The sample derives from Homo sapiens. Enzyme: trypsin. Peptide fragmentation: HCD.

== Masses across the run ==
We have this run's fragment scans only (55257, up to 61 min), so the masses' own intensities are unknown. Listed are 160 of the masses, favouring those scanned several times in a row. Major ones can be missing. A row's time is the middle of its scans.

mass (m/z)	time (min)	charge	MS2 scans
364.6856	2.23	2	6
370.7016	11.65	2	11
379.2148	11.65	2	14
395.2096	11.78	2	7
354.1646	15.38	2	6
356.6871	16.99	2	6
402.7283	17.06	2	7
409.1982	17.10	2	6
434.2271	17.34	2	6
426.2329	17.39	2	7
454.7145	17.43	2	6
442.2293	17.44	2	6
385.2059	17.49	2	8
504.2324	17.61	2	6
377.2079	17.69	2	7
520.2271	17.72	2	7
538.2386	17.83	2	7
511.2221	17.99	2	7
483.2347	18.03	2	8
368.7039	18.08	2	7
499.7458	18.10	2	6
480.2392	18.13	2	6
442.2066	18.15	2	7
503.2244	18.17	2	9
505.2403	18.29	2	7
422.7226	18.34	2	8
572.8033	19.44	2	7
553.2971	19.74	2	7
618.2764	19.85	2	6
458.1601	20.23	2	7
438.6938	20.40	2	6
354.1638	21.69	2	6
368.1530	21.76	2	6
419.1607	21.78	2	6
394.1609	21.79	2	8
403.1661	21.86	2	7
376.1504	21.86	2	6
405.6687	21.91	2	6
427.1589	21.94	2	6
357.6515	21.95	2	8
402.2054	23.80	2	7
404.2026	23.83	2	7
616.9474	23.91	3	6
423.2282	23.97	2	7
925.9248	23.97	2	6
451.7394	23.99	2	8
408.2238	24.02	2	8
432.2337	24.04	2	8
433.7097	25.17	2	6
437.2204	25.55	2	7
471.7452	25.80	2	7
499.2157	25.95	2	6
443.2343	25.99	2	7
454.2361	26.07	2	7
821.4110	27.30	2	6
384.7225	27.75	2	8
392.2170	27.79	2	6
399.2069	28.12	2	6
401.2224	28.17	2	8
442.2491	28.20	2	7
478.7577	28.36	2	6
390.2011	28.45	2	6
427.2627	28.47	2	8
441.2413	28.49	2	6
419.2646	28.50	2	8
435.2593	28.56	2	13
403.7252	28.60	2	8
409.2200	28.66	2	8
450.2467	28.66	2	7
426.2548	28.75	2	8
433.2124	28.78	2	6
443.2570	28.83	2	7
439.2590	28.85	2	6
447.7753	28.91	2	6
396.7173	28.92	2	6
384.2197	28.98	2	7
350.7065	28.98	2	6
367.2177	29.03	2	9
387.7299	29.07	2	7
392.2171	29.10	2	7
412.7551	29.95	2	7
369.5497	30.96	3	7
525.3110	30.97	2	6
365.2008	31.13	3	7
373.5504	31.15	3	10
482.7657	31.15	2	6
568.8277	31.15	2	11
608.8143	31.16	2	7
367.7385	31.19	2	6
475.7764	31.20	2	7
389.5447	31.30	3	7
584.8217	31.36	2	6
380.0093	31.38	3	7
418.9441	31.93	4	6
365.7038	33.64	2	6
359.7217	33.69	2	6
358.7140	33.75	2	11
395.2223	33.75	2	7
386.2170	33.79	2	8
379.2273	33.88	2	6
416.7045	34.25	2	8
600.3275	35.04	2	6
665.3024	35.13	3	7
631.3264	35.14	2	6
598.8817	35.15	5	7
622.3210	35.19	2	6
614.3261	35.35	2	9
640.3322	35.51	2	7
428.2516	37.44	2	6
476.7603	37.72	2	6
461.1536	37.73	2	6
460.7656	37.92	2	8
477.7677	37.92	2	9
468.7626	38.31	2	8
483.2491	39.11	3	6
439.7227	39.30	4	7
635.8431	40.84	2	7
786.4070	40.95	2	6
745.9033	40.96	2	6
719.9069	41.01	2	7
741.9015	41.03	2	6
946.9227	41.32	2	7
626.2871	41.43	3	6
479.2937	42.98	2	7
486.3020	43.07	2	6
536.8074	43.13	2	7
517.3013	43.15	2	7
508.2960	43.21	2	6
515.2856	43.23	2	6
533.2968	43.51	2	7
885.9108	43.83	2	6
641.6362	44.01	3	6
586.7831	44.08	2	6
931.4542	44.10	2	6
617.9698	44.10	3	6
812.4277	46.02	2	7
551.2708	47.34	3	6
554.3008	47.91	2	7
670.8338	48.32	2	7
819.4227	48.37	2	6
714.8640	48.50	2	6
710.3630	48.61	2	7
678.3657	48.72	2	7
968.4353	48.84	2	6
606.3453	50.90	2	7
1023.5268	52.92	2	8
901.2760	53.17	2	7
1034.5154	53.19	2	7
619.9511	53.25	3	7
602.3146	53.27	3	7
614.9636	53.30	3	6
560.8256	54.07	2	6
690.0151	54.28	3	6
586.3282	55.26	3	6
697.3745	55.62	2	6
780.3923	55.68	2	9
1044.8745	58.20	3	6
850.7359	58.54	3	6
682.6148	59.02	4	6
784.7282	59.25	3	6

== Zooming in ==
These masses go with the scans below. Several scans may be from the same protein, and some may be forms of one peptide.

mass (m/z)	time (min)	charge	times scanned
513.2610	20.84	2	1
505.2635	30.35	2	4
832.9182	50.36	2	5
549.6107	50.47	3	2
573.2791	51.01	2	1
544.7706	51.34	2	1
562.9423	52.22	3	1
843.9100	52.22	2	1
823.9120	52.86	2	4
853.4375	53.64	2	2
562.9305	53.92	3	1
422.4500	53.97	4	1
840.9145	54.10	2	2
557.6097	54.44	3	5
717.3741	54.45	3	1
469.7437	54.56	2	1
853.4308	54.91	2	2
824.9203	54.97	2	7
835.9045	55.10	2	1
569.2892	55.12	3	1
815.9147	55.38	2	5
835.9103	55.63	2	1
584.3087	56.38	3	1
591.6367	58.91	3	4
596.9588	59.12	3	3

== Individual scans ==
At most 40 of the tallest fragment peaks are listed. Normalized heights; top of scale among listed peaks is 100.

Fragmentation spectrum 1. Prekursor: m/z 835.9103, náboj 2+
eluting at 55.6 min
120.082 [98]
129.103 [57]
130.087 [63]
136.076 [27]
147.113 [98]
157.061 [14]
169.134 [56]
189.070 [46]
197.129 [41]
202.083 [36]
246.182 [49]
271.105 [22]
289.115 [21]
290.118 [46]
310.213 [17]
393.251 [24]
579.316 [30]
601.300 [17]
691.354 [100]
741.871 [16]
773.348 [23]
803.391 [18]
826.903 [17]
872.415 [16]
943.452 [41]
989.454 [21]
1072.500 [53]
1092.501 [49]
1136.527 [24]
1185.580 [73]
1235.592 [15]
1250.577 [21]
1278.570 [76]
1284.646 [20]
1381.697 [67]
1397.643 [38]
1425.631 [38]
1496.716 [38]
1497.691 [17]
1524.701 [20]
Matched peaks: no assignments
Possible identities: not identified

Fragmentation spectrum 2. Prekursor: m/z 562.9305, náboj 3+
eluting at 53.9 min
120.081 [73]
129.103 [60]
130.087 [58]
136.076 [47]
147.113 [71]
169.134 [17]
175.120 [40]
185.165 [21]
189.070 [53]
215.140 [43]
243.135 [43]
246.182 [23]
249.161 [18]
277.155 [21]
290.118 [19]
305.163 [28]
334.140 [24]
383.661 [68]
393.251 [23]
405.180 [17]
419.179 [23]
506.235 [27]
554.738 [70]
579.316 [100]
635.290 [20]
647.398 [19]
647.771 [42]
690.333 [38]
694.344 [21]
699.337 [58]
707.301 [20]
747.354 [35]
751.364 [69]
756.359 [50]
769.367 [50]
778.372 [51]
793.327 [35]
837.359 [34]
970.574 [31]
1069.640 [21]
Matched peaks: imm. F = 120.081, y1-H2O+ = 129.103, y1-NH3+ = 130.087, y1+ = 147.113, b2+ = 189.070, y2+ = 246.182, b3+ = 290.118, GEF internal = 334.140, y3+ = 393.251, y5+ = 579.316, y13-H2O++ = 690.333, y6+ = 694.344, y13++ = 699.337, y7+ = 751.364, y15-H2O++ = 769.367, y15++ = 778.372, b8+ = 837.359
Possible identities:
1. MGTPVLEAVGDGEFVK with a calcium ion in place of two protons (+37.947 Da); the site is not settled, high

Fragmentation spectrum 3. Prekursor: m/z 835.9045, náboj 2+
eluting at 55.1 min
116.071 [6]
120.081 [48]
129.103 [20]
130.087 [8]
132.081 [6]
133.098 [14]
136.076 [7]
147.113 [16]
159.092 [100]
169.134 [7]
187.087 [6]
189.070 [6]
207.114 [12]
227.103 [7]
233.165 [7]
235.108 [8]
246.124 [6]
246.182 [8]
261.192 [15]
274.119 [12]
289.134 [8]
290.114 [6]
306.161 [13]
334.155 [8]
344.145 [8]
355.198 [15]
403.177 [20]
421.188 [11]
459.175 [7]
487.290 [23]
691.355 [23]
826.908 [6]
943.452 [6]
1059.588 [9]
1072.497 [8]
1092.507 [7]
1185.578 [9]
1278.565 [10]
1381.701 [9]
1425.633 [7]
Against scan 2, this peptide measures about 15.98 Da lighter. The peaks in common include scan 2's b2+, b3+, y1+ and y2+. Shifted by that mass, divided by the ion's charge: that scan's y13++ to 691.355.
Matched peaks: imm. F = 120.081, y1-H2O+ = 129.103, y1-NH3+ = 130.087, y1+ = 147.113, b2+ = 189.070, y2+ = 246.182, b3+ = 290.114, GTPV internal = 355.198, y13++ = 691.355, precursor-H2O++ = 826.908, y9+ = 943.452, y10+ = 1072.497, b11+ = 1092.507, y11+ = 1185.578, b13+ = 1278.565, y13+ = 1381.701, b14+ = 1425.633
Possible identities:
1. MGTPVLEAVGDGEFVK with a sodium ion in place of a proton (+21.982 Da) (unlocalised), high

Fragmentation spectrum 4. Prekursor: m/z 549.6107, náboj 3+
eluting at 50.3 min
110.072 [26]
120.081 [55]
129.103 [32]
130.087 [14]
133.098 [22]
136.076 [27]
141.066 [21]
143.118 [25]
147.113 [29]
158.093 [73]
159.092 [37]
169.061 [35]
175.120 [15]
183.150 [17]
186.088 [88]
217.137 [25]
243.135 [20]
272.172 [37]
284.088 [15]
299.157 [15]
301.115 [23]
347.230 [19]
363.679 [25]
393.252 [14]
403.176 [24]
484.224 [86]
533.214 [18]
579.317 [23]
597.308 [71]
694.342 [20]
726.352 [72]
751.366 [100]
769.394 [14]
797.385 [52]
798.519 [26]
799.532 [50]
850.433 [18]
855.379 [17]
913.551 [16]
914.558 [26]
Relative to scan 2, this peptide measures about 39.96 Da lighter. The peaks in common include scan 2's y1+, y3+, y5+, y6+ and y7+. Shifted by that mass: scan 2's b8+ to 797.385.
Matched peaks: imm. F = 120.081, y1-H2O+ = 129.103, y1-NH3+ = 130.087, b2-CH4SO+ = 141.066, y1+ = 147.113, LE internal = 243.135, y3+ = 393.252, b5+ = 484.224, y5+ = 579.317, b6+ = 597.308, y6+ = 694.342, b7+ = 726.352, y7+ = 751.366, a8+ = 769.394, b8+ = 797.385, y8+ = 850.433
Possible identities:
1. M[+15.9949]GT[-18.0106]PVLEAVGDGEFVK, moderate
2. MGT[-18.0106]P[+15.9949]VLEAVGDGEFVK, very low
The doubt is over which residue is modified.

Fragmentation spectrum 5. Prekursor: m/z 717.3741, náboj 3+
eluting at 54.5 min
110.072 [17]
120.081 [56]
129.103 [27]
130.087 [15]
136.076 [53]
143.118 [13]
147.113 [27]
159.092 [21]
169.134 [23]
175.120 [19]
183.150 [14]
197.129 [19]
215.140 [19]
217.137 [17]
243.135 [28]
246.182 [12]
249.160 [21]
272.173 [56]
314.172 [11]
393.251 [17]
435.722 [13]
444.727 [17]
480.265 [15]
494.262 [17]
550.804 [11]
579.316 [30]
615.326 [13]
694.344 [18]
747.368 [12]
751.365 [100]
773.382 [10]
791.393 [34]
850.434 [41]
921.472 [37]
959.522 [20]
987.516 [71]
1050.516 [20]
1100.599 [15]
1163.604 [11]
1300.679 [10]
Compared with scan 2, the neutral mass is about 463.33 Da heavier. Recurring here: that scan's y1+, y2+, y3+, y5+, y6+ and y7+. Shifted by that mass: scan 2's b8+ to 1300.679 (b12+ here).
Matched peaks: imm. F = 120.081, y1-H2O+ = 129.103, y1-NH3+ = 130.087, y1+ = 147.113, y3++ = 197.129, a2+ = 217.137, b4-NH3++ = 243.135, y2+ = 246.182, LEA internal = 314.172, y3+ = 393.251, b8-H2O++ = 435.722, b8++ = 444.727, b9++ = 494.262, b10++ = 550.804, y5+ = 579.316, b11++ = 615.326, y6+ = 694.344, y7+ = 751.365, b7-H2O+ = 773.382, b7+ = 791.393, y8+ = 850.434, y9+ = 921.472, a9+ = 959.522, b9+ = 987.516, y10+ = 1050.516, b10+ = 1100.599, y11+ = 1163.604, b12+ = 1300.679
Possible identities:
1. IMTRMGTPVLEAVGDGEFVK, very high

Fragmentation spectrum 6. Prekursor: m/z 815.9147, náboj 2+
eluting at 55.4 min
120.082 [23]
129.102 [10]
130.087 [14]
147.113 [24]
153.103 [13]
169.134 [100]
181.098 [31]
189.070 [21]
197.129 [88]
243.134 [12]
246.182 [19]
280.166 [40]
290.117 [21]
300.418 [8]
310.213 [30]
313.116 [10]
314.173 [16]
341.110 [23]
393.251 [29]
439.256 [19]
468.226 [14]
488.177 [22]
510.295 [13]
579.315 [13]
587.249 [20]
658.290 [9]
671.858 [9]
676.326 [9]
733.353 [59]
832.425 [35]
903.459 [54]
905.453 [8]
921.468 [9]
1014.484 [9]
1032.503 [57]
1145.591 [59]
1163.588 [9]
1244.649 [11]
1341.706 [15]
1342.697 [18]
Against scan 3, this peptide measures about 39.98 Da lighter. Recurring here: that scan's b2+, b3+, y1+ and y2+. Shifted by that mass: scan 3's y9+ to 903.459, y10+ to 1032.503, y11+ to 1145.591, y13+ to 1341.706.
Matched peaks: imm. F = 120.082, y1-H2O+ = 129.102, y1-NH3+ = 130.087, y1+ = 147.113, PV-CO internal = 169.134, b2+ = 189.070, PV internal = 197.129, LE internal = 243.134, y2+ = 246.182, b3+ = 290.117, PVL internal = 310.213, LEA internal = 314.173, GD[-18.0106]GE internal = 341.110, y3+ = 393.251, PVLE internal = 439.256, b5-H2O+ = 468.226, PVLEA internal = 510.295, y5+ = 579.315, y6+ = 676.326, y7+ = 733.353, y8+ = 832.425, y9+ = 903.459, y10-H2O+ = 1014.484, y10+ = 1032.503, y11+ = 1145.591, y12+ = 1244.649, y13+ = 1341.706
Possible identities:
1. MGTPVLEAVGD[-18.0106]GEFVK, high

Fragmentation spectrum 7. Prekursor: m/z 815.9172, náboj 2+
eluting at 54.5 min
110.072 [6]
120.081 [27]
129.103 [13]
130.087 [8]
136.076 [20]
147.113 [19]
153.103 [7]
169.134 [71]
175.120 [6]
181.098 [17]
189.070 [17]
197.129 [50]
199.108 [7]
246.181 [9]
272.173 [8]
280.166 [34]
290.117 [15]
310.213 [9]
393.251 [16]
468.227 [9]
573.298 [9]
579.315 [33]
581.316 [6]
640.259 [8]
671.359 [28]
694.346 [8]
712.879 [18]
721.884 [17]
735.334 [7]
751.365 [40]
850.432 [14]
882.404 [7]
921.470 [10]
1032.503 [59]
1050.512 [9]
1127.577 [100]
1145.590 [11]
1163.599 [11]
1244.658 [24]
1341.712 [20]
Same precursor as scan 6. A modification may sit on another residue here, which would move the fragments between the two sites. The peaks in common include that scan's y1+, y2+, y3+, y5+, y10+, y11+, y12+ and y13+.
Matched peaks: imm. F = 120.081, y1-H2O+ = 129.103, y1-NH3+ = 130.087, y1+ = 147.113, PV-CO internal = 169.134, TP-H2O internal = 181.098, b2+ = 189.070, PV internal = 197.129, TP internal = 199.108, y2+ = 246.181, b3+ = 290.117, PVL internal = 310.213, y3+ = 393.251, b5-H2O+ = 468.227, y11++ = 573.298, y5+ = 579.315, b6-H2O+ = 581.316, y13++ = 671.359, y6+ = 694.346, y14-H2O++ = 712.879, y14++ = 721.884, y7+ = 751.365, y8+ = 850.432, y9+ = 921.470, y10+ = 1032.503, y11-H2O+ = 1127.577, y11+ = 1145.590, y12+ = 1244.658, y13+ = 1341.712
Possible identities:
1. MGTPVLE[-18.0106]AVGDGEFVK, moderate

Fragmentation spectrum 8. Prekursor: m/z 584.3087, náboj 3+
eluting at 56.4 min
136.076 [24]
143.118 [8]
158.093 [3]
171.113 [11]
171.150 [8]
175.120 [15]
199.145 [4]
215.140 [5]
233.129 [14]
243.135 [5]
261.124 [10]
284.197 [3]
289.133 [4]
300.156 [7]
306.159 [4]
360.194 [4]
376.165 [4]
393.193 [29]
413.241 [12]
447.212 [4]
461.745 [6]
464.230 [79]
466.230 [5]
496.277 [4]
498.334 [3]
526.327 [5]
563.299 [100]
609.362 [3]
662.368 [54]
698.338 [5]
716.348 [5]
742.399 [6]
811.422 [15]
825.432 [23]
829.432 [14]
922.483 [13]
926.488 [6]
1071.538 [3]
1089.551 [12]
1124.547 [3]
Matched peaks: imm. Y = 136.076, a2+ = 143.118, y1-NH3+ = 158.093, b2+ = 171.113, VV-CO internal = 171.150, y1+ = 175.120, VV internal = 199.145, LT internal = 215.140, PY-CO internal = 233.129, IE internal = 243.135, PY internal = 261.124, b3+ = 284.197, y2-NH3+ = 289.133, GIE internal = 300.156, y2+ = 306.159, PYV internal = 360.194, y3-NH3+ = 376.165, y3+ = 393.193, b4+ = 413.241, y8++ = 461.745, y4+ = 464.230, a5+ = 498.334, b5+ = 526.327, y5+ = 563.299, b6-H2O+ = 609.362, y6+ = 662.368, b7+ = 742.399, b8-H2O+ = 811.422, y7+ = 825.432, b8+ = 829.432, y8+ = 922.483, b9+ = 926.488, b10-H2O+ = 1071.538, b10+ = 1089.551, y10+ = 1124.547
Possible identities:
1. IGIELTDSPYVVASMR, very high

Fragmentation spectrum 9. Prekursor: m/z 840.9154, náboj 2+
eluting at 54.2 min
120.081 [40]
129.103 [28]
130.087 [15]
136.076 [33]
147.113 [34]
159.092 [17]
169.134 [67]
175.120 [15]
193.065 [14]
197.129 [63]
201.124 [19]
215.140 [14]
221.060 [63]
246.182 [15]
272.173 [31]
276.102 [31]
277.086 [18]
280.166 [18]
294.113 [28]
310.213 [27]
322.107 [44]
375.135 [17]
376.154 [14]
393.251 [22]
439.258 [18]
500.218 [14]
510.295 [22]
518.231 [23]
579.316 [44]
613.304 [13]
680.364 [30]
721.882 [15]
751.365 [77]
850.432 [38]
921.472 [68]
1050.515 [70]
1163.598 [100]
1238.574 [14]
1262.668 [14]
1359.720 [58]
Compared with scan 2, the neutral mass is about 5.95 Da lighter. Shared peaks include that scan's y1+, y2+, y3+, y5+ and y7+.
Matched peaks: imm. F = 120.081, y1-H2O+ = 129.103, y1-NH3+ = 130.087, y1+ = 147.113, PV-CO internal = 169.134, a2+ = 193.065, PV internal = 197.129, b2+ = 221.060, y2+ = 246.182, a3+ = 294.113, PVL internal = 310.213, b3+ = 322.107, y3+ = 393.251, PVLE internal = 439.258, b5-H2O+ = 500.218, PVLEA internal = 510.295, b5+ = 518.231, y5+ = 579.316, b6-H2O+ = 613.304, y13++ = 680.364, y14-H2O++ = 721.882, y7+ = 751.365, y8+ = 850.432, y9+ = 921.472, y10+ = 1050.515, y11+ = 1163.598, y12+ = 1262.668, y13+ = 1359.720
Possible identities:
1. M[+31.9898]GTPVLEAVGDGEFVK, high

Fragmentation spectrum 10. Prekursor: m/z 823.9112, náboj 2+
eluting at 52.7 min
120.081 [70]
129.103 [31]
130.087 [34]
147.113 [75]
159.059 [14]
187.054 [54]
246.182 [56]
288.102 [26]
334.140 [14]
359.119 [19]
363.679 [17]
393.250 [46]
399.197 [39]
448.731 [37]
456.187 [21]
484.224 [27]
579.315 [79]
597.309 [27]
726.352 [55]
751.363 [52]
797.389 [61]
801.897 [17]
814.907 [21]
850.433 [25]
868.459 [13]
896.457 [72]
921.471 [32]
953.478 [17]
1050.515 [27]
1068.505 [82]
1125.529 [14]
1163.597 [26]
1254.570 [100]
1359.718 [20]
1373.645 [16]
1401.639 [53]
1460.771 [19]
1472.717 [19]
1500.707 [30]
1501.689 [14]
Compared with scan 6, the neutral mass is about 15.99 Da heavier. Recurring here: that scan's y1+, y2+, y3+ and y5+.
Matched peaks: imm. F = 120.081, y1-H2O+ = 129.103, y1-NH3+ = 130.087, y1+ = 147.113, b2-H2O+ = 187.054, y2+ = 246.182, b3+ = 288.102, GEF internal = 334.140, GDGE internal = 359.119, y3+ = 393.250, b5+ = 484.224, y5+ = 579.315, b6+ = 597.309, b7+ = 726.352, y7+ = 751.363, b8+ = 797.389, precursor-H2O++ = 814.907, y8+ = 850.433, a9+ = 868.459, b9+ = 896.457, y9+ = 921.471, b10+ = 953.478, y10+ = 1050.515, b11+ = 1068.505, b12+ = 1125.529, y11+ = 1163.597, b13+ = 1254.570, y13+ = 1359.718, a14+ = 1373.645, b14+ = 1401.639, a15+ = 1472.717, b15+ = 1500.707
Possible identities:
1. M[+15.9949]GT[-18.0106]PVLEAVGDGEFVK, moderate

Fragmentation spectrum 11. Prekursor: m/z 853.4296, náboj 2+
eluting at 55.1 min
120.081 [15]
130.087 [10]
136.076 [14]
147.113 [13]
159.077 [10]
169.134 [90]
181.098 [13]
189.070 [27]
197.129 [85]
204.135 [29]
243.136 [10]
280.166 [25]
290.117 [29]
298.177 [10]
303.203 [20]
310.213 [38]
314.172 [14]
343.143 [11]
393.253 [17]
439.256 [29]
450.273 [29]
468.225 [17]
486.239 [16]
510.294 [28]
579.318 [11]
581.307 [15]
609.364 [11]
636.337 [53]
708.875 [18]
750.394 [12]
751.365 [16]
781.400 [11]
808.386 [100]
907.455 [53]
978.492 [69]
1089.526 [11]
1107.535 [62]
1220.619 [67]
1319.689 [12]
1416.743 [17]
Compared with scan 2, the neutral mass is about 19.07 Da heavier. Recurring here: scan 2's b2+ and b3+. Shifted by that mass, divided by the ion's charge: that scan's y13++ to 708.875.
Matched peaks: imm. F = 120.081, GT internal = 159.077, PV-CO internal = 169.134, b2+ = 189.070, PV internal = 197.129, y1+ = 204.135, LE internal = 243.136, TPV-H2O internal = 280.166, b3+ = 290.117, TPV internal = 298.177, y2+ = 303.203, PVL internal = 310.213, LEA internal = 314.172, PVLE internal = 439.256, y3+ = 450.273, b5-H2O+ = 468.225, b5+ = 486.239, PVLEA internal = 510.294, y4+ = 579.318, PVLEAV internal = 609.364, y5+ = 636.337, y13++ = 708.875, y14-H2O++ = 750.394, y6+ = 751.365, b8-H2O+ = 781.400, y7+ = 808.386, y8+ = 907.455, y9+ = 978.492, y10-H2O+ = 1089.526, y10+ = 1107.535, y11+ = 1220.619, y12+ = 1319.689, y13+ = 1416.743
Possible identities:
1. MGTPVLEAVGDGEFVK[+57.0215], low
2. MGTPVLEAVGDGE[+57.0215]FVK, very low
The doubt is over which residue is modified.

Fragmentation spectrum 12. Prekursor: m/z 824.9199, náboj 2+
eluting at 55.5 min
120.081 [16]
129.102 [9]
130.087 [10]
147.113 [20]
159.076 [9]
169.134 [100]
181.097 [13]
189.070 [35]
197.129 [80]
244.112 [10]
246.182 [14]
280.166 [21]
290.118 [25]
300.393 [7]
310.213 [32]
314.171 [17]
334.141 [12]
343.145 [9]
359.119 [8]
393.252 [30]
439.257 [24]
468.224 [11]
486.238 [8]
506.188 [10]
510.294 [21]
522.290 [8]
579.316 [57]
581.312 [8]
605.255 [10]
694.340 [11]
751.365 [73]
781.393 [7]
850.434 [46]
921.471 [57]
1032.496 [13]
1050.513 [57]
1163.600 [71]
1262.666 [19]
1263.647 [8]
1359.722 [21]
Relative to scan 6, the neutral mass is about 18.01 Da heavier. Recurring here: that scan's b2+, b3+, y1+, y2+, y3+ and y5+. Shifted by that mass: scan 6's y6+ to 694.340, y7+ to 751.365, y8+ to 850.434, y9+ to 921.471, y10+ to 1050.513.
Matched peaks: imm. F = 120.081, y1-H2O+ = 129.102, y1-NH3+ = 130.087, y1+ = 147.113, GT internal = 159.076, PV-CO internal = 169.134, b2+ = 189.070, PV internal = 197.129, y2+ = 246.182, b3+ = 290.118, PVL internal = 310.213, LEA internal = 314.171, GEF internal = 334.141, GDGE internal = 359.119, y3+ = 393.252, PVLE internal = 439.257, b5-H2O+ = 468.224, b5+ = 486.238, PVLEA internal = 510.294, y4+ = 522.290, y5+ = 579.316, b6-H2O+ = 581.312, y6+ = 694.340, y7+ = 751.365, b8-H2O+ = 781.393, y8+ = 850.434, y9+ = 921.471, y10-H2O+ = 1032.496, y10+ = 1050.513, y11+ = 1163.600, y12+ = 1262.666, y13+ = 1359.722
Possible identities:
1. MGTPVLEAVGDGEFVK, very high

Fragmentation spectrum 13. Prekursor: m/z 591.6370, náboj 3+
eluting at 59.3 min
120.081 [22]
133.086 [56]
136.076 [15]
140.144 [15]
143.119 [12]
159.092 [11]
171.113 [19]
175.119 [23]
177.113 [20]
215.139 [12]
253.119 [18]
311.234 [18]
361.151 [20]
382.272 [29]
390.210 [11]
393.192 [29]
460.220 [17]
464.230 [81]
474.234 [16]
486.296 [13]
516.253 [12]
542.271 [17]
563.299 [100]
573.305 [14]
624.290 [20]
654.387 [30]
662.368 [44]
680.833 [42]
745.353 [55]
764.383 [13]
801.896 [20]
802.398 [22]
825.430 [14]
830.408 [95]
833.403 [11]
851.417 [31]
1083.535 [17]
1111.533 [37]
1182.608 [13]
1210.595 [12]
Relative to scan 8, this peptide measures about 21.98 Da heavier. Shared peaks include scan 8's b2+, y1+, y3+, y4+, y5+, y6+ and y7+. Shifted by that mass: that scan's b7+ to 764.383, b8+ to 851.417, b10+ to 1111.533.
Matched peaks: imm. Y = 136.076, a2+ = 143.119, b2+ = 171.113, y1+ = 175.119, LT internal = 215.139, y3+ = 393.192, y4+ = 464.230, y5+ = 563.299, y11++ = 624.290, y6+ = 662.368, y12++ = 680.833, y13++ = 745.353, b7+ = 764.383, y14++ = 801.896, y14++ isotope = 802.398, y7+ = 825.430, y15++ = 830.408, b8-H2O+ = 833.403, b8+ = 851.417, a10+ = 1083.535, b10+ = 1111.533, a11+ = 1182.608, b11+ = 1210.595
Possible identities:
1. IGIELTDSPYVVASMR + a sodium ion in place of a proton (+21.982 Da) (site open), high

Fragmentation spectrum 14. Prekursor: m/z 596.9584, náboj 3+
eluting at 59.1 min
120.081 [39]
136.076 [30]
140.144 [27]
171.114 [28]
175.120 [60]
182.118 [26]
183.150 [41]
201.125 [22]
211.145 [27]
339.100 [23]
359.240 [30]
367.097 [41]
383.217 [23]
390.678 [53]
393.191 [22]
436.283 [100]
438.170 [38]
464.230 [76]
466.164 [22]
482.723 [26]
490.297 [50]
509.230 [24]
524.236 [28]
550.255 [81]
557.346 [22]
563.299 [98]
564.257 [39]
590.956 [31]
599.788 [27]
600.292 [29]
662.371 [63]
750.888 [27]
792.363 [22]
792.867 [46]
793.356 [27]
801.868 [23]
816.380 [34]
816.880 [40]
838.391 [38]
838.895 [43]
Matched peaks: imm. Y = 136.076, b2+ = 171.114, y1+ = 175.120, y3+ = 393.191, y4+ = 464.230, y5+ = 563.299, precursor-H2O+++ = 590.956, y6+ = 662.371, y15++ = 838.391, y15++ isotope = 838.895
Possible identities:
1. IGIELTDSPYVVASMR, carrying a calcium ion in place of two protons (+37.947 Da) at an undetermined site, low

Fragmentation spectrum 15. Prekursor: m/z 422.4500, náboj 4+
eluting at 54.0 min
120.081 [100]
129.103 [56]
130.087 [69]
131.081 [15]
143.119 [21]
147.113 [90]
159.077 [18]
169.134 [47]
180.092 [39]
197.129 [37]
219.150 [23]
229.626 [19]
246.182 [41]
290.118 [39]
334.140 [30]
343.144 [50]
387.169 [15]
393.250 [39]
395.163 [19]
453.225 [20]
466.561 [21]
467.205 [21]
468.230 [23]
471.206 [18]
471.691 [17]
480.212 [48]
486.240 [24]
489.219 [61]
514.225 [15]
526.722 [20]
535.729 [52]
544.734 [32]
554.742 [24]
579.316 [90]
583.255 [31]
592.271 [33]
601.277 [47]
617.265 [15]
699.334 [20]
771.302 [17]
The same neutral mass as scan 2, at another charge and at about the same time. A modification may sit on another residue here, which would move the fragments between the two sites. The peaks in common include scan 2's b3+, y1+, y2+, y3+, y5+ and y13++.
Matched peaks: imm. F = 120.081, y1-H2O+ = 129.103, y1-NH3+ = 130.087, GT-CO internal = 131.081, y1+ = 147.113, GT internal = 159.077, y3++ = 197.129, y2+ = 246.182, b3+ = 290.118, GEF internal = 334.140, b4+ = 387.169, y3+ = 393.250, y7++ = 395.163, b5-H2O+ = 468.230, y9-H2O++ = 471.206, y9++ = 480.212, b5+ = 486.240, y10-H2O++ = 535.729, y10++ = 544.734, y5+ = 579.316, y11-H2O++ = 592.271, y11++ = 601.277, y13++ = 699.334, y7-H2O+ = 771.302
Possible identities:
1. MGTPVLEAVGDGEFVK + a calcium ion in place of two protons (+37.947 Da) (site open), high

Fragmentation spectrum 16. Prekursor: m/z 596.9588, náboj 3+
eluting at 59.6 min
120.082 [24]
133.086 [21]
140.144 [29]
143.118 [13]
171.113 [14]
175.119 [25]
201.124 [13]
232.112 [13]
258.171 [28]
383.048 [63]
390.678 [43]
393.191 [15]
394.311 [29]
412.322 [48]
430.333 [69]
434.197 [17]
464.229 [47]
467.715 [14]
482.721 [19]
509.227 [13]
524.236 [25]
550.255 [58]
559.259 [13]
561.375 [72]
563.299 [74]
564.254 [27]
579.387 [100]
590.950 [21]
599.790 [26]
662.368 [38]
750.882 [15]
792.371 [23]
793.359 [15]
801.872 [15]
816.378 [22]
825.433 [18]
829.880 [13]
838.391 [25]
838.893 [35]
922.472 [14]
Compared with scan 8, the neutral mass is about 37.95 Da heavier. Recurring here: that scan's b2+, y1+, y3+, y4+, y5+, y6+ and y7+.
Matched peaks: a2+ = 143.118, b2+ = 171.113, y1+ = 175.119, y3+ = 393.191, y4+ = 464.229, y15+++ = 559.259, y5+ = 563.299, precursor-H2O+++ = 590.950, y6+ = 662.368, y7+ = 825.433, y15-NH3++ = 829.880, y15++ = 838.391, y15++ isotope = 838.893
Possible identities:
1. IGIELTDSPYVVASMR plus a calcium ion in place of two protons (+37.947 Da), site not determined, high

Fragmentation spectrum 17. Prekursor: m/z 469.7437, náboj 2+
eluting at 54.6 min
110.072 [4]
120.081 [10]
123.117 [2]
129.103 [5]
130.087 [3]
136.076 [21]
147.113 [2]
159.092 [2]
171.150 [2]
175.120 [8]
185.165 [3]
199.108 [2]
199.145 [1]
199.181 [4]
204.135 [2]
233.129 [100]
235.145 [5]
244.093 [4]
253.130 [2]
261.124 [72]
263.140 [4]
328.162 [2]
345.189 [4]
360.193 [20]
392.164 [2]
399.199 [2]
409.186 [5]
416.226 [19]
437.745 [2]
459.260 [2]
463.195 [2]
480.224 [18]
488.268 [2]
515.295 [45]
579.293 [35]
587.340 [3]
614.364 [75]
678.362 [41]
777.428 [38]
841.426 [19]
Matched peaks: imm. Y = 136.076, VV-CO internal = 171.150, y1+ = 175.120, VV internal = 199.145, a2+ = 233.129, YV-CO internal = 235.145, b2+ = 261.124, YV internal = 263.140, y3-CH4SO+ = 345.189, b3+ = 360.193, y3-NH3+ = 392.164, y3+ = 409.186, y4-CH4SO+ = 416.226, precursor-CH4SO++ = 437.745, b4+ = 459.260, y4-NH3+ = 463.195, y4+ = 480.224, y5-CH4SO+ = 515.295, y5+ = 579.293, y6-CH4SO+ = 614.364, y6+ = 678.362, y7-CH4SO+ = 777.428, y7+ = 841.426
Possible identities:
1. PYVVASM[+15.9949]R, very high

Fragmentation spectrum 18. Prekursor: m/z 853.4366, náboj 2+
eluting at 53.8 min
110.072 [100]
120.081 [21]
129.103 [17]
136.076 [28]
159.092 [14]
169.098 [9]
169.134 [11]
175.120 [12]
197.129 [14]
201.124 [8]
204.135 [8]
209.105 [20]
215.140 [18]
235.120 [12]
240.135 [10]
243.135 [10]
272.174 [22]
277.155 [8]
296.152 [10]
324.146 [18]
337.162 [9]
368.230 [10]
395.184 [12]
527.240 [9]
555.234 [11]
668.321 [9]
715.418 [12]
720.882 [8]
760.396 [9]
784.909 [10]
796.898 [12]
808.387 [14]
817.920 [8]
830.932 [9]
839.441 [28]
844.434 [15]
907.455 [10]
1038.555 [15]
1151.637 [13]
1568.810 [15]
Matched peaks: imm. F = 120.081, y1-H2O+ = 129.103, y7+ = 808.387, precursor-H2O++ = 844.434, y8+ = 907.455
Possible identities:
1. MGTPVLEAVGDGE[+57.0215]FVK, very low
2. MGTPVLEAVGDGEFVK[+57.0215], very low
3. MGTPVLEAVGD[+57.0215]GEFVK, very low
The doubt is over which residue is modified.

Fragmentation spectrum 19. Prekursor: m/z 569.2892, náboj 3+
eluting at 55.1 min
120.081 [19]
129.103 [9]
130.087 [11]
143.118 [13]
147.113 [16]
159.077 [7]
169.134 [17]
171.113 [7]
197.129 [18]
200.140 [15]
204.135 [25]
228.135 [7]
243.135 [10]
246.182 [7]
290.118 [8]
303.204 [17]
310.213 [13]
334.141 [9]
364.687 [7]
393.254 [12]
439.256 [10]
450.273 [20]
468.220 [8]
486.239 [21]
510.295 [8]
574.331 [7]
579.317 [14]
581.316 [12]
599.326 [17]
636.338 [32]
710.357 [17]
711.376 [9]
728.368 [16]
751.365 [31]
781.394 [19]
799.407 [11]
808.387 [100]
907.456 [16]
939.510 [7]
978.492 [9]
Compared with scan 12, this peptide measures about 57.02 Da heavier. Recurring here: that scan's b3+, b5+, y1+, y2+ and y3+. Moved by the same mass: that scan's y4+ to 579.317, y5+ to 636.338, y6+ to 751.365, y7+ to 808.387, y8+ to 907.456.
Matched peaks: imm. F = 120.081, y1-H2O+ = 129.103, y1-NH3+ = 130.087, AV-CO internal = 143.118, y1+ = 147.113, GT internal = 159.077, AV internal = 171.113, y3++ = 197.129, AVG internal = 228.135, LE internal = 243.135, y2+ = 246.182, b3+ = 290.118, PVL internal = 310.213, E[+57.0215]F internal = 334.141, y3+ = 393.254, PVLE internal = 439.256, b5+ = 486.239, PVLEA internal = 510.295, y4+ = 579.317, b6-H2O+ = 581.316, b6+ = 599.326, y5+ = 636.338, b7-H2O+ = 710.357, b7+ = 728.368, y6+ = 751.365, b8-H2O+ = 781.394, b8+ = 799.407, y7+ = 808.387, y8+ = 907.456, y9+ = 978.492
Possible identities:
1. MGTPVLEAVGDGE[+57.0215]FVK, low
2. MGTPVLEAVGD[+57.0215]GEFVK, very low
The doubt is over which residue is modified.

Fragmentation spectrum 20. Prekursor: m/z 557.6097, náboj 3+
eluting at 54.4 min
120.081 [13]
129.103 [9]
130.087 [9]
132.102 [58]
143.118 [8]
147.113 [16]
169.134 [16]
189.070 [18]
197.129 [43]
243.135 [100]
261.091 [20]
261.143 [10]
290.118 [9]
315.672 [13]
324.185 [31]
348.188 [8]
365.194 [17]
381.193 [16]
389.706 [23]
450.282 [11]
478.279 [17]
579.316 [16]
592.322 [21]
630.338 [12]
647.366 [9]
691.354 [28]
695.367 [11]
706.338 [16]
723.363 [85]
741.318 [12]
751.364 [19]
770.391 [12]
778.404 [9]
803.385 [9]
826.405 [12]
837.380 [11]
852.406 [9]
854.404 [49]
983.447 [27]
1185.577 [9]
Same neutral mass as scan 3, at another charge. A modification may sit on another residue here, which would move the fragments between the two sites. Recurring here: scan 3's b2+, b3+, y1+, y11+ and y13++.
Matched peaks: imm. F = 120.081, y1-H2O+ = 129.103, y1-NH3+ = 130.087, y1+ = 147.113, b2+ = 189.070, y3++ = 197.129, b3+ = 290.118, y5+ = 579.316, y13++ = 691.354, y7+ = 751.364, y15++ = 770.391, y11+ = 1185.577
Possible identities:
1. MGTPVLEAVGDGEFVK plus a sodium ion in place of a proton (+21.982 Da), site not determined, high

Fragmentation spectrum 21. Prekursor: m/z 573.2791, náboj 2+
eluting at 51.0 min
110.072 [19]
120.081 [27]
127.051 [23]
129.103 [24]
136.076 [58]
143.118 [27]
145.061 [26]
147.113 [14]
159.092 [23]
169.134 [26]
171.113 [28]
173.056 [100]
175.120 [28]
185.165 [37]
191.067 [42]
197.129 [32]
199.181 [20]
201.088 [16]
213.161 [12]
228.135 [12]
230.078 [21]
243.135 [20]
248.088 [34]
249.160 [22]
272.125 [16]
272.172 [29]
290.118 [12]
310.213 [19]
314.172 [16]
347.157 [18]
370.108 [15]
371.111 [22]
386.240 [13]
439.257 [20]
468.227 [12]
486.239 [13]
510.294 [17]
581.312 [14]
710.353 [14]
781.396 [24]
Compared with scan 12, the neutral mass is about 503.28 Da lighter. The peaks in common include scan 12's b3+ and b5+. Shifted by that mass: scan 12's y7+ to 248.088 (y3+ here), y8+ to 347.157 (y4+ here).
Matched peaks: y2-H2O+ = 173.056, y2+ = 191.067, AVG internal = 228.135, y3-H2O+ = 230.078, y3+ = 248.088, VGD internal = 272.125, b3+ = 290.118, PVL internal = 310.213, LEA internal = 314.172, y4+ = 347.157, PVLE internal = 439.257, b5-H2O+ = 468.227, b5+ = 486.239, PVLEA internal = 510.294, b6-H2O+ = 581.312, b7-H2O+ = 710.353, b8-H2O+ = 781.396
Possible identities:
1. MGTPVLEAVGDG, high

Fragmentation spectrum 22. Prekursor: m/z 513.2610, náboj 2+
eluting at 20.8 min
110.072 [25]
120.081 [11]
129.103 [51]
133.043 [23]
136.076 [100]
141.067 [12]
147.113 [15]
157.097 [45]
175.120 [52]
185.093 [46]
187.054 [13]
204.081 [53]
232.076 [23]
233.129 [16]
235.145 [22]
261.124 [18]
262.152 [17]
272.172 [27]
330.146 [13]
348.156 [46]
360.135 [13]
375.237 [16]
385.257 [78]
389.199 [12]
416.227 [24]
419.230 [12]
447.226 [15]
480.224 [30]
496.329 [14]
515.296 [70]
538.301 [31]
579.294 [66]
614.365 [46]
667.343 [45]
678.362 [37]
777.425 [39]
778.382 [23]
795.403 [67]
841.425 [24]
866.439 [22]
Against scan 17, the neutral mass is about 87.03 Da heavier. The peaks in common include scan 17's y1+, y4+, y5+, y6+ and y7+. Moved by the same mass: scan 17's b2+ to 348.156 (b3+ here), b3+ to 447.226 (b4+ here).
Matched peaks: imm. Y = 136.076, a2+ = 157.097, y1+ = 175.120, b2+ = 185.093, b3-H2O+ = 330.146, b3+ = 348.156, y4-CH4SO+ = 416.227, a4+ = 419.230, b4+ = 447.226, y4+ = 480.224, y5-CH4SO+ = 515.296, y5+ = 579.294, y6-CH4SO+ = 614.365, y6+ = 678.362, y7-CH4SO+ = 777.425, y7+ = 841.425
Possible identities:
1. SPYVVASM[+15.9949]R, very high

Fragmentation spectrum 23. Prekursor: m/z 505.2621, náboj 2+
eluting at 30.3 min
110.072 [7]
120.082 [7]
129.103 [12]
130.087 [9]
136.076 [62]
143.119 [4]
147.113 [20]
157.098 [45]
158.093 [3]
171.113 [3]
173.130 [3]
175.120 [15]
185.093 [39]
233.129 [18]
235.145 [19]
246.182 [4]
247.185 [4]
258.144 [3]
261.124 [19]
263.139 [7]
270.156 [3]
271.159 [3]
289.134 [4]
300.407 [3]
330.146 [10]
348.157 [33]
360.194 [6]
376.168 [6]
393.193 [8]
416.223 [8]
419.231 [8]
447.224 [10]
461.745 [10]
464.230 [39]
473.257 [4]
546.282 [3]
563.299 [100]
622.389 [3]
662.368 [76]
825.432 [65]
Against scan 22, the neutral mass is about 16.00 Da lighter. Recurring here: that scan's b2+, b3+, b4+ and y1+. Moved by the same mass: scan 22's y4+ to 464.230, y5+ to 563.299, y6+ to 662.368, y7+ to 825.432.
Matched peaks: imm. Y = 136.076, VA-CO internal = 143.119, a2+ = 157.098, y1-NH3+ = 158.093, VA internal = 171.113, y1+ = 175.120, b2+ = 185.093, PY-CO internal = 233.129, YV-CO internal = 235.145, VAS internal = 258.144, PY internal = 261.124, YV internal = 263.139, y2-NH3+ = 289.134, b3-H2O+ = 330.146, b3+ = 348.157, PYV internal = 360.194, y3-NH3+ = 376.168, y3+ = 393.193, a4+ = 419.231, b4+ = 447.224, y8++ = 461.745, y4+ = 464.230, y5+ = 563.299, y6+ = 662.368, y7+ = 825.432
Possible identities:
1. SPYVVASMR, very high

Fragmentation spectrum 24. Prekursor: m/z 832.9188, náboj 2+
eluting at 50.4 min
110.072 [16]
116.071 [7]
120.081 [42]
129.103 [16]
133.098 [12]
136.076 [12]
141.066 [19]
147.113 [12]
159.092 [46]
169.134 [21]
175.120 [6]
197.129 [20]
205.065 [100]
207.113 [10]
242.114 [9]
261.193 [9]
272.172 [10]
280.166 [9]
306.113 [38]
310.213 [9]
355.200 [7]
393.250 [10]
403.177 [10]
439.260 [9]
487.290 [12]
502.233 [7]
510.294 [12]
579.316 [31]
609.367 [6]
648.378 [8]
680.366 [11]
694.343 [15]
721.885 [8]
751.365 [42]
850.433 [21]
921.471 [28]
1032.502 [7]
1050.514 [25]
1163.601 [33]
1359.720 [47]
Relative to scan 12, this peptide measures about 16.00 Da heavier. Shared peaks include that scan's y5+, y6+, y7+, y8+, y9+, y10+, y11+ and y13+. Moved by the same mass: that scan's b2+ to 205.065, b3+ to 306.113, b5+ to 502.233.
Matched peaks: imm. F = 120.081, y1-H2O+ = 129.103, b2-CH4SO+ = 141.066, y1+ = 147.113, PV-CO internal = 169.134, PV internal = 197.129, b2+ = 205.065, b3-CH4SO+ = 242.114, b3+ = 306.113, PVL internal = 310.213, GTPV internal = 355.200, y3+ = 393.250, PVLE internal = 439.260, b5+ = 502.233, PVLEA internal = 510.294, y5+ = 579.316, y13++ = 680.366, y6+ = 694.343, y14-H2O++ = 721.885, y7+ = 751.365, y8+ = 850.433, y9+ = 921.471, y10-H2O+ = 1032.502, y10+ = 1050.514, y11+ = 1163.601, y13+ = 1359.720
Possible identities:
1. M[+15.9949]GTPVLEAVGDGEFVK, very high

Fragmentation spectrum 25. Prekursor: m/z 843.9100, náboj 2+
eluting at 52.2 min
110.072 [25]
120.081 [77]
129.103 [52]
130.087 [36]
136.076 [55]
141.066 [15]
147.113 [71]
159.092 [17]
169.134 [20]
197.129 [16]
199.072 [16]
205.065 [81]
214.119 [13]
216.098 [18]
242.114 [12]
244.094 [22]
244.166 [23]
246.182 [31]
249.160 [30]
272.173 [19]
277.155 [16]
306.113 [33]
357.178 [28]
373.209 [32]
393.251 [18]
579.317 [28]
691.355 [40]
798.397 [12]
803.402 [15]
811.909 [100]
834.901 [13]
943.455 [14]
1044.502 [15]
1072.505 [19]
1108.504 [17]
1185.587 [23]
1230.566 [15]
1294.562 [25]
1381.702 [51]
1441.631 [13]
Against scan 20, the neutral mass is about 16.00 Da heavier. Recurring here: scan 20's y1+, y5+, y11+ and y13++. Shifted by that mass: scan 20's b2+ to 205.065, b3+ to 306.113.
Matched peaks: imm. F = 120.081, y1-H2O+ = 129.103, y1-NH3+ = 130.087, b2-CH4SO+ = 141.066, y1+ = 147.113, PV-CO internal = 169.134, PV internal = 197.129, b2+ = 205.065, b3-CH4SO+ = 242.114, y2+ = 246.182, b3+ = 306.113, EAVG internal = 357.178, y3+ = 393.251, y5+ = 579.317, y13++ = 691.355, precursor-CH4SO++ = 811.909, precursor-H2O++ = 834.901, y9+ = 943.455, b11-CH4SO+ = 1044.502, y10+ = 1072.505, b11+ = 1108.504, y11+ = 1185.587, b13-CH4SO+ = 1230.566, b13+ = 1294.562, y13+ = 1381.702, b14+ = 1441.631
Possible identities:
1. M[+15.9949]GTPVLEAVGDGEFVK, carrying a sodium ion in place of a proton (+21.982 Da) at an undetermined site, high

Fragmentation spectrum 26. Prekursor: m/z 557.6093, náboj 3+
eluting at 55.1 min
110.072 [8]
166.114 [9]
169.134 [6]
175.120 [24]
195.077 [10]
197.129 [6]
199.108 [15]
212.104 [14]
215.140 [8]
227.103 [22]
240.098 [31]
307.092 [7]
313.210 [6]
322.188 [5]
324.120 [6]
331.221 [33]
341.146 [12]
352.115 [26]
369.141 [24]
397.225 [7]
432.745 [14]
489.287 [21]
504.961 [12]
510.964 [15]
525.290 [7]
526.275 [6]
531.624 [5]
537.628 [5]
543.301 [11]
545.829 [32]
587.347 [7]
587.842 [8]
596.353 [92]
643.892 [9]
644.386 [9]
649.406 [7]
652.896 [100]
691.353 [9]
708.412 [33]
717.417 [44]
Matched peaks: no assignments
Possible identities: no confident match

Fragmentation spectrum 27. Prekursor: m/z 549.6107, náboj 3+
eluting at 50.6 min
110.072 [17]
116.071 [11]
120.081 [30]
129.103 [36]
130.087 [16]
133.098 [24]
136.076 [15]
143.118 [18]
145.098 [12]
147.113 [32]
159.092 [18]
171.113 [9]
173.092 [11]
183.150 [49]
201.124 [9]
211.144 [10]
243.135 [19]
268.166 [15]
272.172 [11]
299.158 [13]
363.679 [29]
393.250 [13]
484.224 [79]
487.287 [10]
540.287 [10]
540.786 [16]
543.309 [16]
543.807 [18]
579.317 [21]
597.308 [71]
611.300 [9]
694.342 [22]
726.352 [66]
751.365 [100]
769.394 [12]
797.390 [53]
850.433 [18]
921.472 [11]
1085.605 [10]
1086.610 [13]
Compared with scan 6, this peptide measures about 16.00 Da heavier. Shared peaks include that scan's y1+, y3+ and y5+.
Matched peaks: imm. F = 120.081, y1-H2O+ = 129.103, y1-NH3+ = 130.087, AV-CO internal = 143.118, y1+ = 147.113, AV internal = 171.113, LE internal = 243.135, y3+ = 393.250, b5+ = 484.224, y5+ = 579.317, b6+ = 597.308, y6+ = 694.342, b7+ = 726.352, y7+ = 751.365, a8+ = 769.394, b8+ = 797.390, y8+ = 850.433, y9+ = 921.472
Possible identities:
1. M[+15.9949]GT[-18.0106]PVLEAVGDGEFVK, moderate
2. MGT[-18.0106]P[+15.9949]VLEAVGDGEFVK, very low
The doubt is over which residue is modified.

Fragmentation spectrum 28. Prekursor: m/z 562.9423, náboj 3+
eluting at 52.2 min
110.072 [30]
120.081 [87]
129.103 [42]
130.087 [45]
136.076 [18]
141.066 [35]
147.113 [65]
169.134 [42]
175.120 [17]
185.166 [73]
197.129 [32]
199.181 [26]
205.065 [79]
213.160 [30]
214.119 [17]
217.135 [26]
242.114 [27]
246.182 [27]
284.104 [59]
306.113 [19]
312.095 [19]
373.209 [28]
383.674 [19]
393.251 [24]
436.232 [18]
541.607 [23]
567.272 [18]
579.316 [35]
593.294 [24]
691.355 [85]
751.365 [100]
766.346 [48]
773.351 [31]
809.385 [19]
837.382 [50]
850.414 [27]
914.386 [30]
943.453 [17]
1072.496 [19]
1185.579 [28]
The same neutral mass as scan 25, at another charge and at about the same time. A modification may sit on another residue here, which would move the fragments between the two sites. Shared peaks include that scan's b3+, y1+, y2+, y3+, y5+, y10+, y11+ and y13++.
Matched peaks: imm. F = 120.081, y1-H2O+ = 129.103, y1-NH3+ = 130.087, b2-CH4SO+ = 141.066, y1+ = 147.113, VL-CO internal = 185.166, y3++ = 197.129, b2+ = 205.065, VL internal = 213.160, b3-CH4SO+ = 242.114, y2+ = 246.182, b3+ = 306.113, y3+ = 393.251, precursor-CH4SO+++ = 541.607, y5+ = 579.316, y11++ = 593.294, y13++ = 691.355, y7+ = 751.365, b7+ = 766.346, a8+ = 809.385, b8+ = 837.382, y10+ = 1072.496, y11+ = 1185.579
Possible identities:
1. M[+15.9949]GTPVLEAVGDGEFVK, carrying a sodium ion in place of a proton (+21.982 Da) at an undetermined site, high

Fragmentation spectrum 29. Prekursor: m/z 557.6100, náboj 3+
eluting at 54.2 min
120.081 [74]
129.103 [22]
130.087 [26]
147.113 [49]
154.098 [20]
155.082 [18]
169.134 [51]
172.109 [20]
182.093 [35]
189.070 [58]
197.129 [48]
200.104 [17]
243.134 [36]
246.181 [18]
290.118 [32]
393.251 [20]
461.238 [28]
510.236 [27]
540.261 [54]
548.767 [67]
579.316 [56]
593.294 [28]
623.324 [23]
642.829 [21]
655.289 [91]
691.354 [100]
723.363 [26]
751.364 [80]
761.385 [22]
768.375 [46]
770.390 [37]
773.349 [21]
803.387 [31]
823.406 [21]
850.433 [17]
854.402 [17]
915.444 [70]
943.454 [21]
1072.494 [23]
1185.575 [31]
Same precursor as scan 20 and at about the same time. The peaks in common include scan 20's b3+, y1+, y3++, y5+, y7+, y11+, y13++ and y15++.
Matched peaks: imm. F = 120.081, y1-H2O+ = 129.103, y1-NH3+ = 130.087, y1+ = 147.113, b2+ = 189.070, y3++ = 197.129, y2+ = 246.181, b3+ = 290.118, y3+ = 393.251, y9++ = 461.238, y5+ = 579.316, y11++ = 593.294, y12++ = 642.829, y13++ = 691.354, y7+ = 751.364, y15-H2O++ = 761.385, y15++ = 770.390, y8+ = 850.433, y10+ = 1072.494, y11+ = 1185.575
Possible identities:
1. MGTPVLEAVGDGEFVK and a sodium ion in place of a proton (+21.982 Da), position not fixed by the fragments, high

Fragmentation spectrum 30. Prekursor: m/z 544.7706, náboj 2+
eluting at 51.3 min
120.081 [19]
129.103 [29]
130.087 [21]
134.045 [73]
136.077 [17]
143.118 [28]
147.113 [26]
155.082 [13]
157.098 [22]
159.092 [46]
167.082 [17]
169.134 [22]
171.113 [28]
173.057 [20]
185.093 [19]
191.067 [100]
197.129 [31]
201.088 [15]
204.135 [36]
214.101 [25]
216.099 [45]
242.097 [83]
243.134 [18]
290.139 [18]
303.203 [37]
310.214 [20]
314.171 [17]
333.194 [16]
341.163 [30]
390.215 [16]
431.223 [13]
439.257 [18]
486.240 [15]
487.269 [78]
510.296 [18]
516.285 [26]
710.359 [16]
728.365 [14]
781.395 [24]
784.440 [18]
Relative to scan 21, the neutral mass is about 57.02 Da lighter. Shared peaks include scan 21's b5+. Moved by the same mass: that scan's y2+ to 134.045 (y1+ here), y3+ to 191.067 (y2+ here), y4+ to 290.139 (y3+ here).
Matched peaks: y1+ = 134.045, y2-H2O+ = 173.057, y2+ = 191.067, y3+ = 290.139, PVL internal = 310.214, LEA internal = 314.171, PVLE internal = 439.257, b5+ = 486.240, PVLEA internal = 510.296, b7-H2O+ = 710.359, b7+ = 728.365, b8-H2O+ = 781.395
Possible identities:
1. MGTPVLEAVGD, very high

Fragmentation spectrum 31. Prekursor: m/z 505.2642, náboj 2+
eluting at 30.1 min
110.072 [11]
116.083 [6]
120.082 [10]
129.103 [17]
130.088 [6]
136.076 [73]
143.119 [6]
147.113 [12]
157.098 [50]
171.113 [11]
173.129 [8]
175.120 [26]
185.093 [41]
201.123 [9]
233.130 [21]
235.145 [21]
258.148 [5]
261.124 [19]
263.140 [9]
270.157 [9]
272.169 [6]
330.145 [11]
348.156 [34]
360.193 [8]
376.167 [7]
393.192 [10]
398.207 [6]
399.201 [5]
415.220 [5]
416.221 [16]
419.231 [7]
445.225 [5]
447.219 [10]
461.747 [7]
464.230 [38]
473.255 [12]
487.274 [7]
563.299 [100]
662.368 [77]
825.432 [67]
Same precursor as scan 23 and at about the same time. The peaks in common include scan 23's b3+, y1+, y3+, y4+, y5+, y6+, y7+ and y8++.
Matched peaks: imm. Y = 136.076, VA-CO internal = 143.119, a2+ = 157.098, VA internal = 171.113, y1+ = 175.120, b2+ = 185.093, PY-CO internal = 233.130, YV-CO internal = 235.145, VAS internal = 258.148, PY internal = 261.124, YV internal = 263.140, b3-H2O+ = 330.145, b3+ = 348.156, PYV internal = 360.193, y3-NH3+ = 376.167, y3+ = 393.192, y8++ = 461.747, y4+ = 464.230, y5+ = 563.299, y6+ = 662.368, y7+ = 825.432
Possible identities:
1. SPYVVASMR, very high

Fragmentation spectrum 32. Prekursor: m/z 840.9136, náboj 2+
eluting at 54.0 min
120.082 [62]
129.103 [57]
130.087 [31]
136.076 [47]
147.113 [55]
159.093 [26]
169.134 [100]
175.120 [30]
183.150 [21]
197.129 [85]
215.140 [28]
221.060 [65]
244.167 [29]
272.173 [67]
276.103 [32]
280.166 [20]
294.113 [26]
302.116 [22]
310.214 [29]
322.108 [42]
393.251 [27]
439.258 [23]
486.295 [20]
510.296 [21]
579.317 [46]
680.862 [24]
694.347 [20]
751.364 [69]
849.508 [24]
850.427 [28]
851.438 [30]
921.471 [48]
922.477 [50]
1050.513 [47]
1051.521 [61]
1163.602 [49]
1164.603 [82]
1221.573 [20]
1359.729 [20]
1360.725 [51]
Same precursor as scan 9 and at about the same time. The peaks in common include that scan's y3+, y5+, y7+, y8+, y9+, y10+, y11+ and y13+.
Matched peaks: imm. F = 120.082, y1-H2O+ = 129.103, y1-NH3+ = 130.087, y1+ = 147.113, b2+ = 221.060, a3+ = 294.113, PVL internal = 310.214, b3+ = 322.108, y3+ = 393.251, PVLE internal = 439.258, PVLEA internal = 510.296, y5+ = 579.317, y6+ = 694.347, y7+ = 751.364, y8+ = 850.427, y8+ isotope = 851.438, y9+ = 921.471, y9+ isotope = 922.477, y10+ = 1050.513, y10+ isotope = 1051.521, y11+ = 1163.602, y13+ = 1359.729
Possible identities:
1. M[+31.9898]GTPVLEAVGDGEFVK, high

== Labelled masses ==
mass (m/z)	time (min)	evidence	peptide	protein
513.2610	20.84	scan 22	SPYVVASM[+15.9949]R	PCK1
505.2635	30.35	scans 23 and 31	SPYVVASMR	PCK1
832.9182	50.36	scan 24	M[+15.9949]GTPVLEAVGDGEFVK	PCK1
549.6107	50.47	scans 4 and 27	M[+15.9949]GT[-18.0106]PVLEAVGDGEFVK (uncertain)	PCK1, if the peptide is right
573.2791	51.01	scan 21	MGTPVLEAVGDG	PCK1
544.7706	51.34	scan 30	MGTPVLEAVGD	PCK1
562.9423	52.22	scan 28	M[+15.9949]GTPVLEAVGDGEFVK with a sodium ion in place of a proton (+21.982 Da); the site is not settled	PCK1
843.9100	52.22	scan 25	M[+15.9949]GTPVLEAVGDGEFVK with a sodium ion in place of a proton (+21.982 Da) (unlocalised)	PCK1
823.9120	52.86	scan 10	M[+15.9949]GT[-18.0106]PVLEAVGDGEFVK (uncertain)	PCK1, if the peptide is right
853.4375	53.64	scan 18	MGTPVLEAVGDGE[+57.0215]FVK (only a guess)	PCK1, if the peptide is right
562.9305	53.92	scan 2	MGTPVLEAVGDGEFVK + a calcium ion in place of two protons (+37.947 Da) (site open)	PCK1
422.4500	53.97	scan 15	MGTPVLEAVGDGEFVK plus a calcium ion in place of two protons (+37.947 Da), site not determined	PCK1
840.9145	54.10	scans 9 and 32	M[+31.9898]GTPVLEAVGDGEFVK	PCK1
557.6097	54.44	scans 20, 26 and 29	MGTPVLEAVGDGEFVK with a sodium ion in place of a proton (+21.982 Da) (unlocalised)	PCK1
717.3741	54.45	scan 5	IMTRMGTPVLEAVGDGEFVK	PCK1
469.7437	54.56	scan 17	PYVVASM[+15.9949]R	PCK1
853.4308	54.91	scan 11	MGTPVLEAVGDGEFVK[+57.0215] (uncertain)	PCK1, if the peptide is right
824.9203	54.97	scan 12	MGTPVLEAVGDGEFVK	PCK1
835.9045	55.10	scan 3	MGTPVLEAVGDGEFVK, carrying a sodium ion in place of a proton (+21.982 Da) at an undetermined site	PCK1
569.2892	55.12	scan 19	MGTPVLEAVGDGE[+57.0215]FVK (uncertain)	PCK1, if the peptide is right
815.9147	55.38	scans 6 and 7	MGTPVLEAVGD[-18.0106]GEFVK	PCK1
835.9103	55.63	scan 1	unlabelled	-
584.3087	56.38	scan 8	IGIELTDSPYVVASMR	PCK1
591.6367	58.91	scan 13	IGIELTDSPYVVASMR plus a sodium ion in place of a proton (+21.982 Da), site not determined	PCK1
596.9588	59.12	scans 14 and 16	IGIELTDSPYVVASMR and a calcium ion in place of two protons (+37.947 Da), position not fixed by the fragments	PCK1

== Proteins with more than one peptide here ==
- Scans 2, 3, 5, 6, 8, 9, 12, 13, 15, 16, 17, 20, 21, 22, 23, 24, 25, 28, 29, 30, 31 and 32: 7 peptides of Phosphoenolpyruvate carboxykinase, cytosolic [GTP] (PCK1, P35558). These scans cover residues 156-191 of its 622 residues. Scans 4, 7, 10, 11, 14, 18, 19 and 27 may belong here too.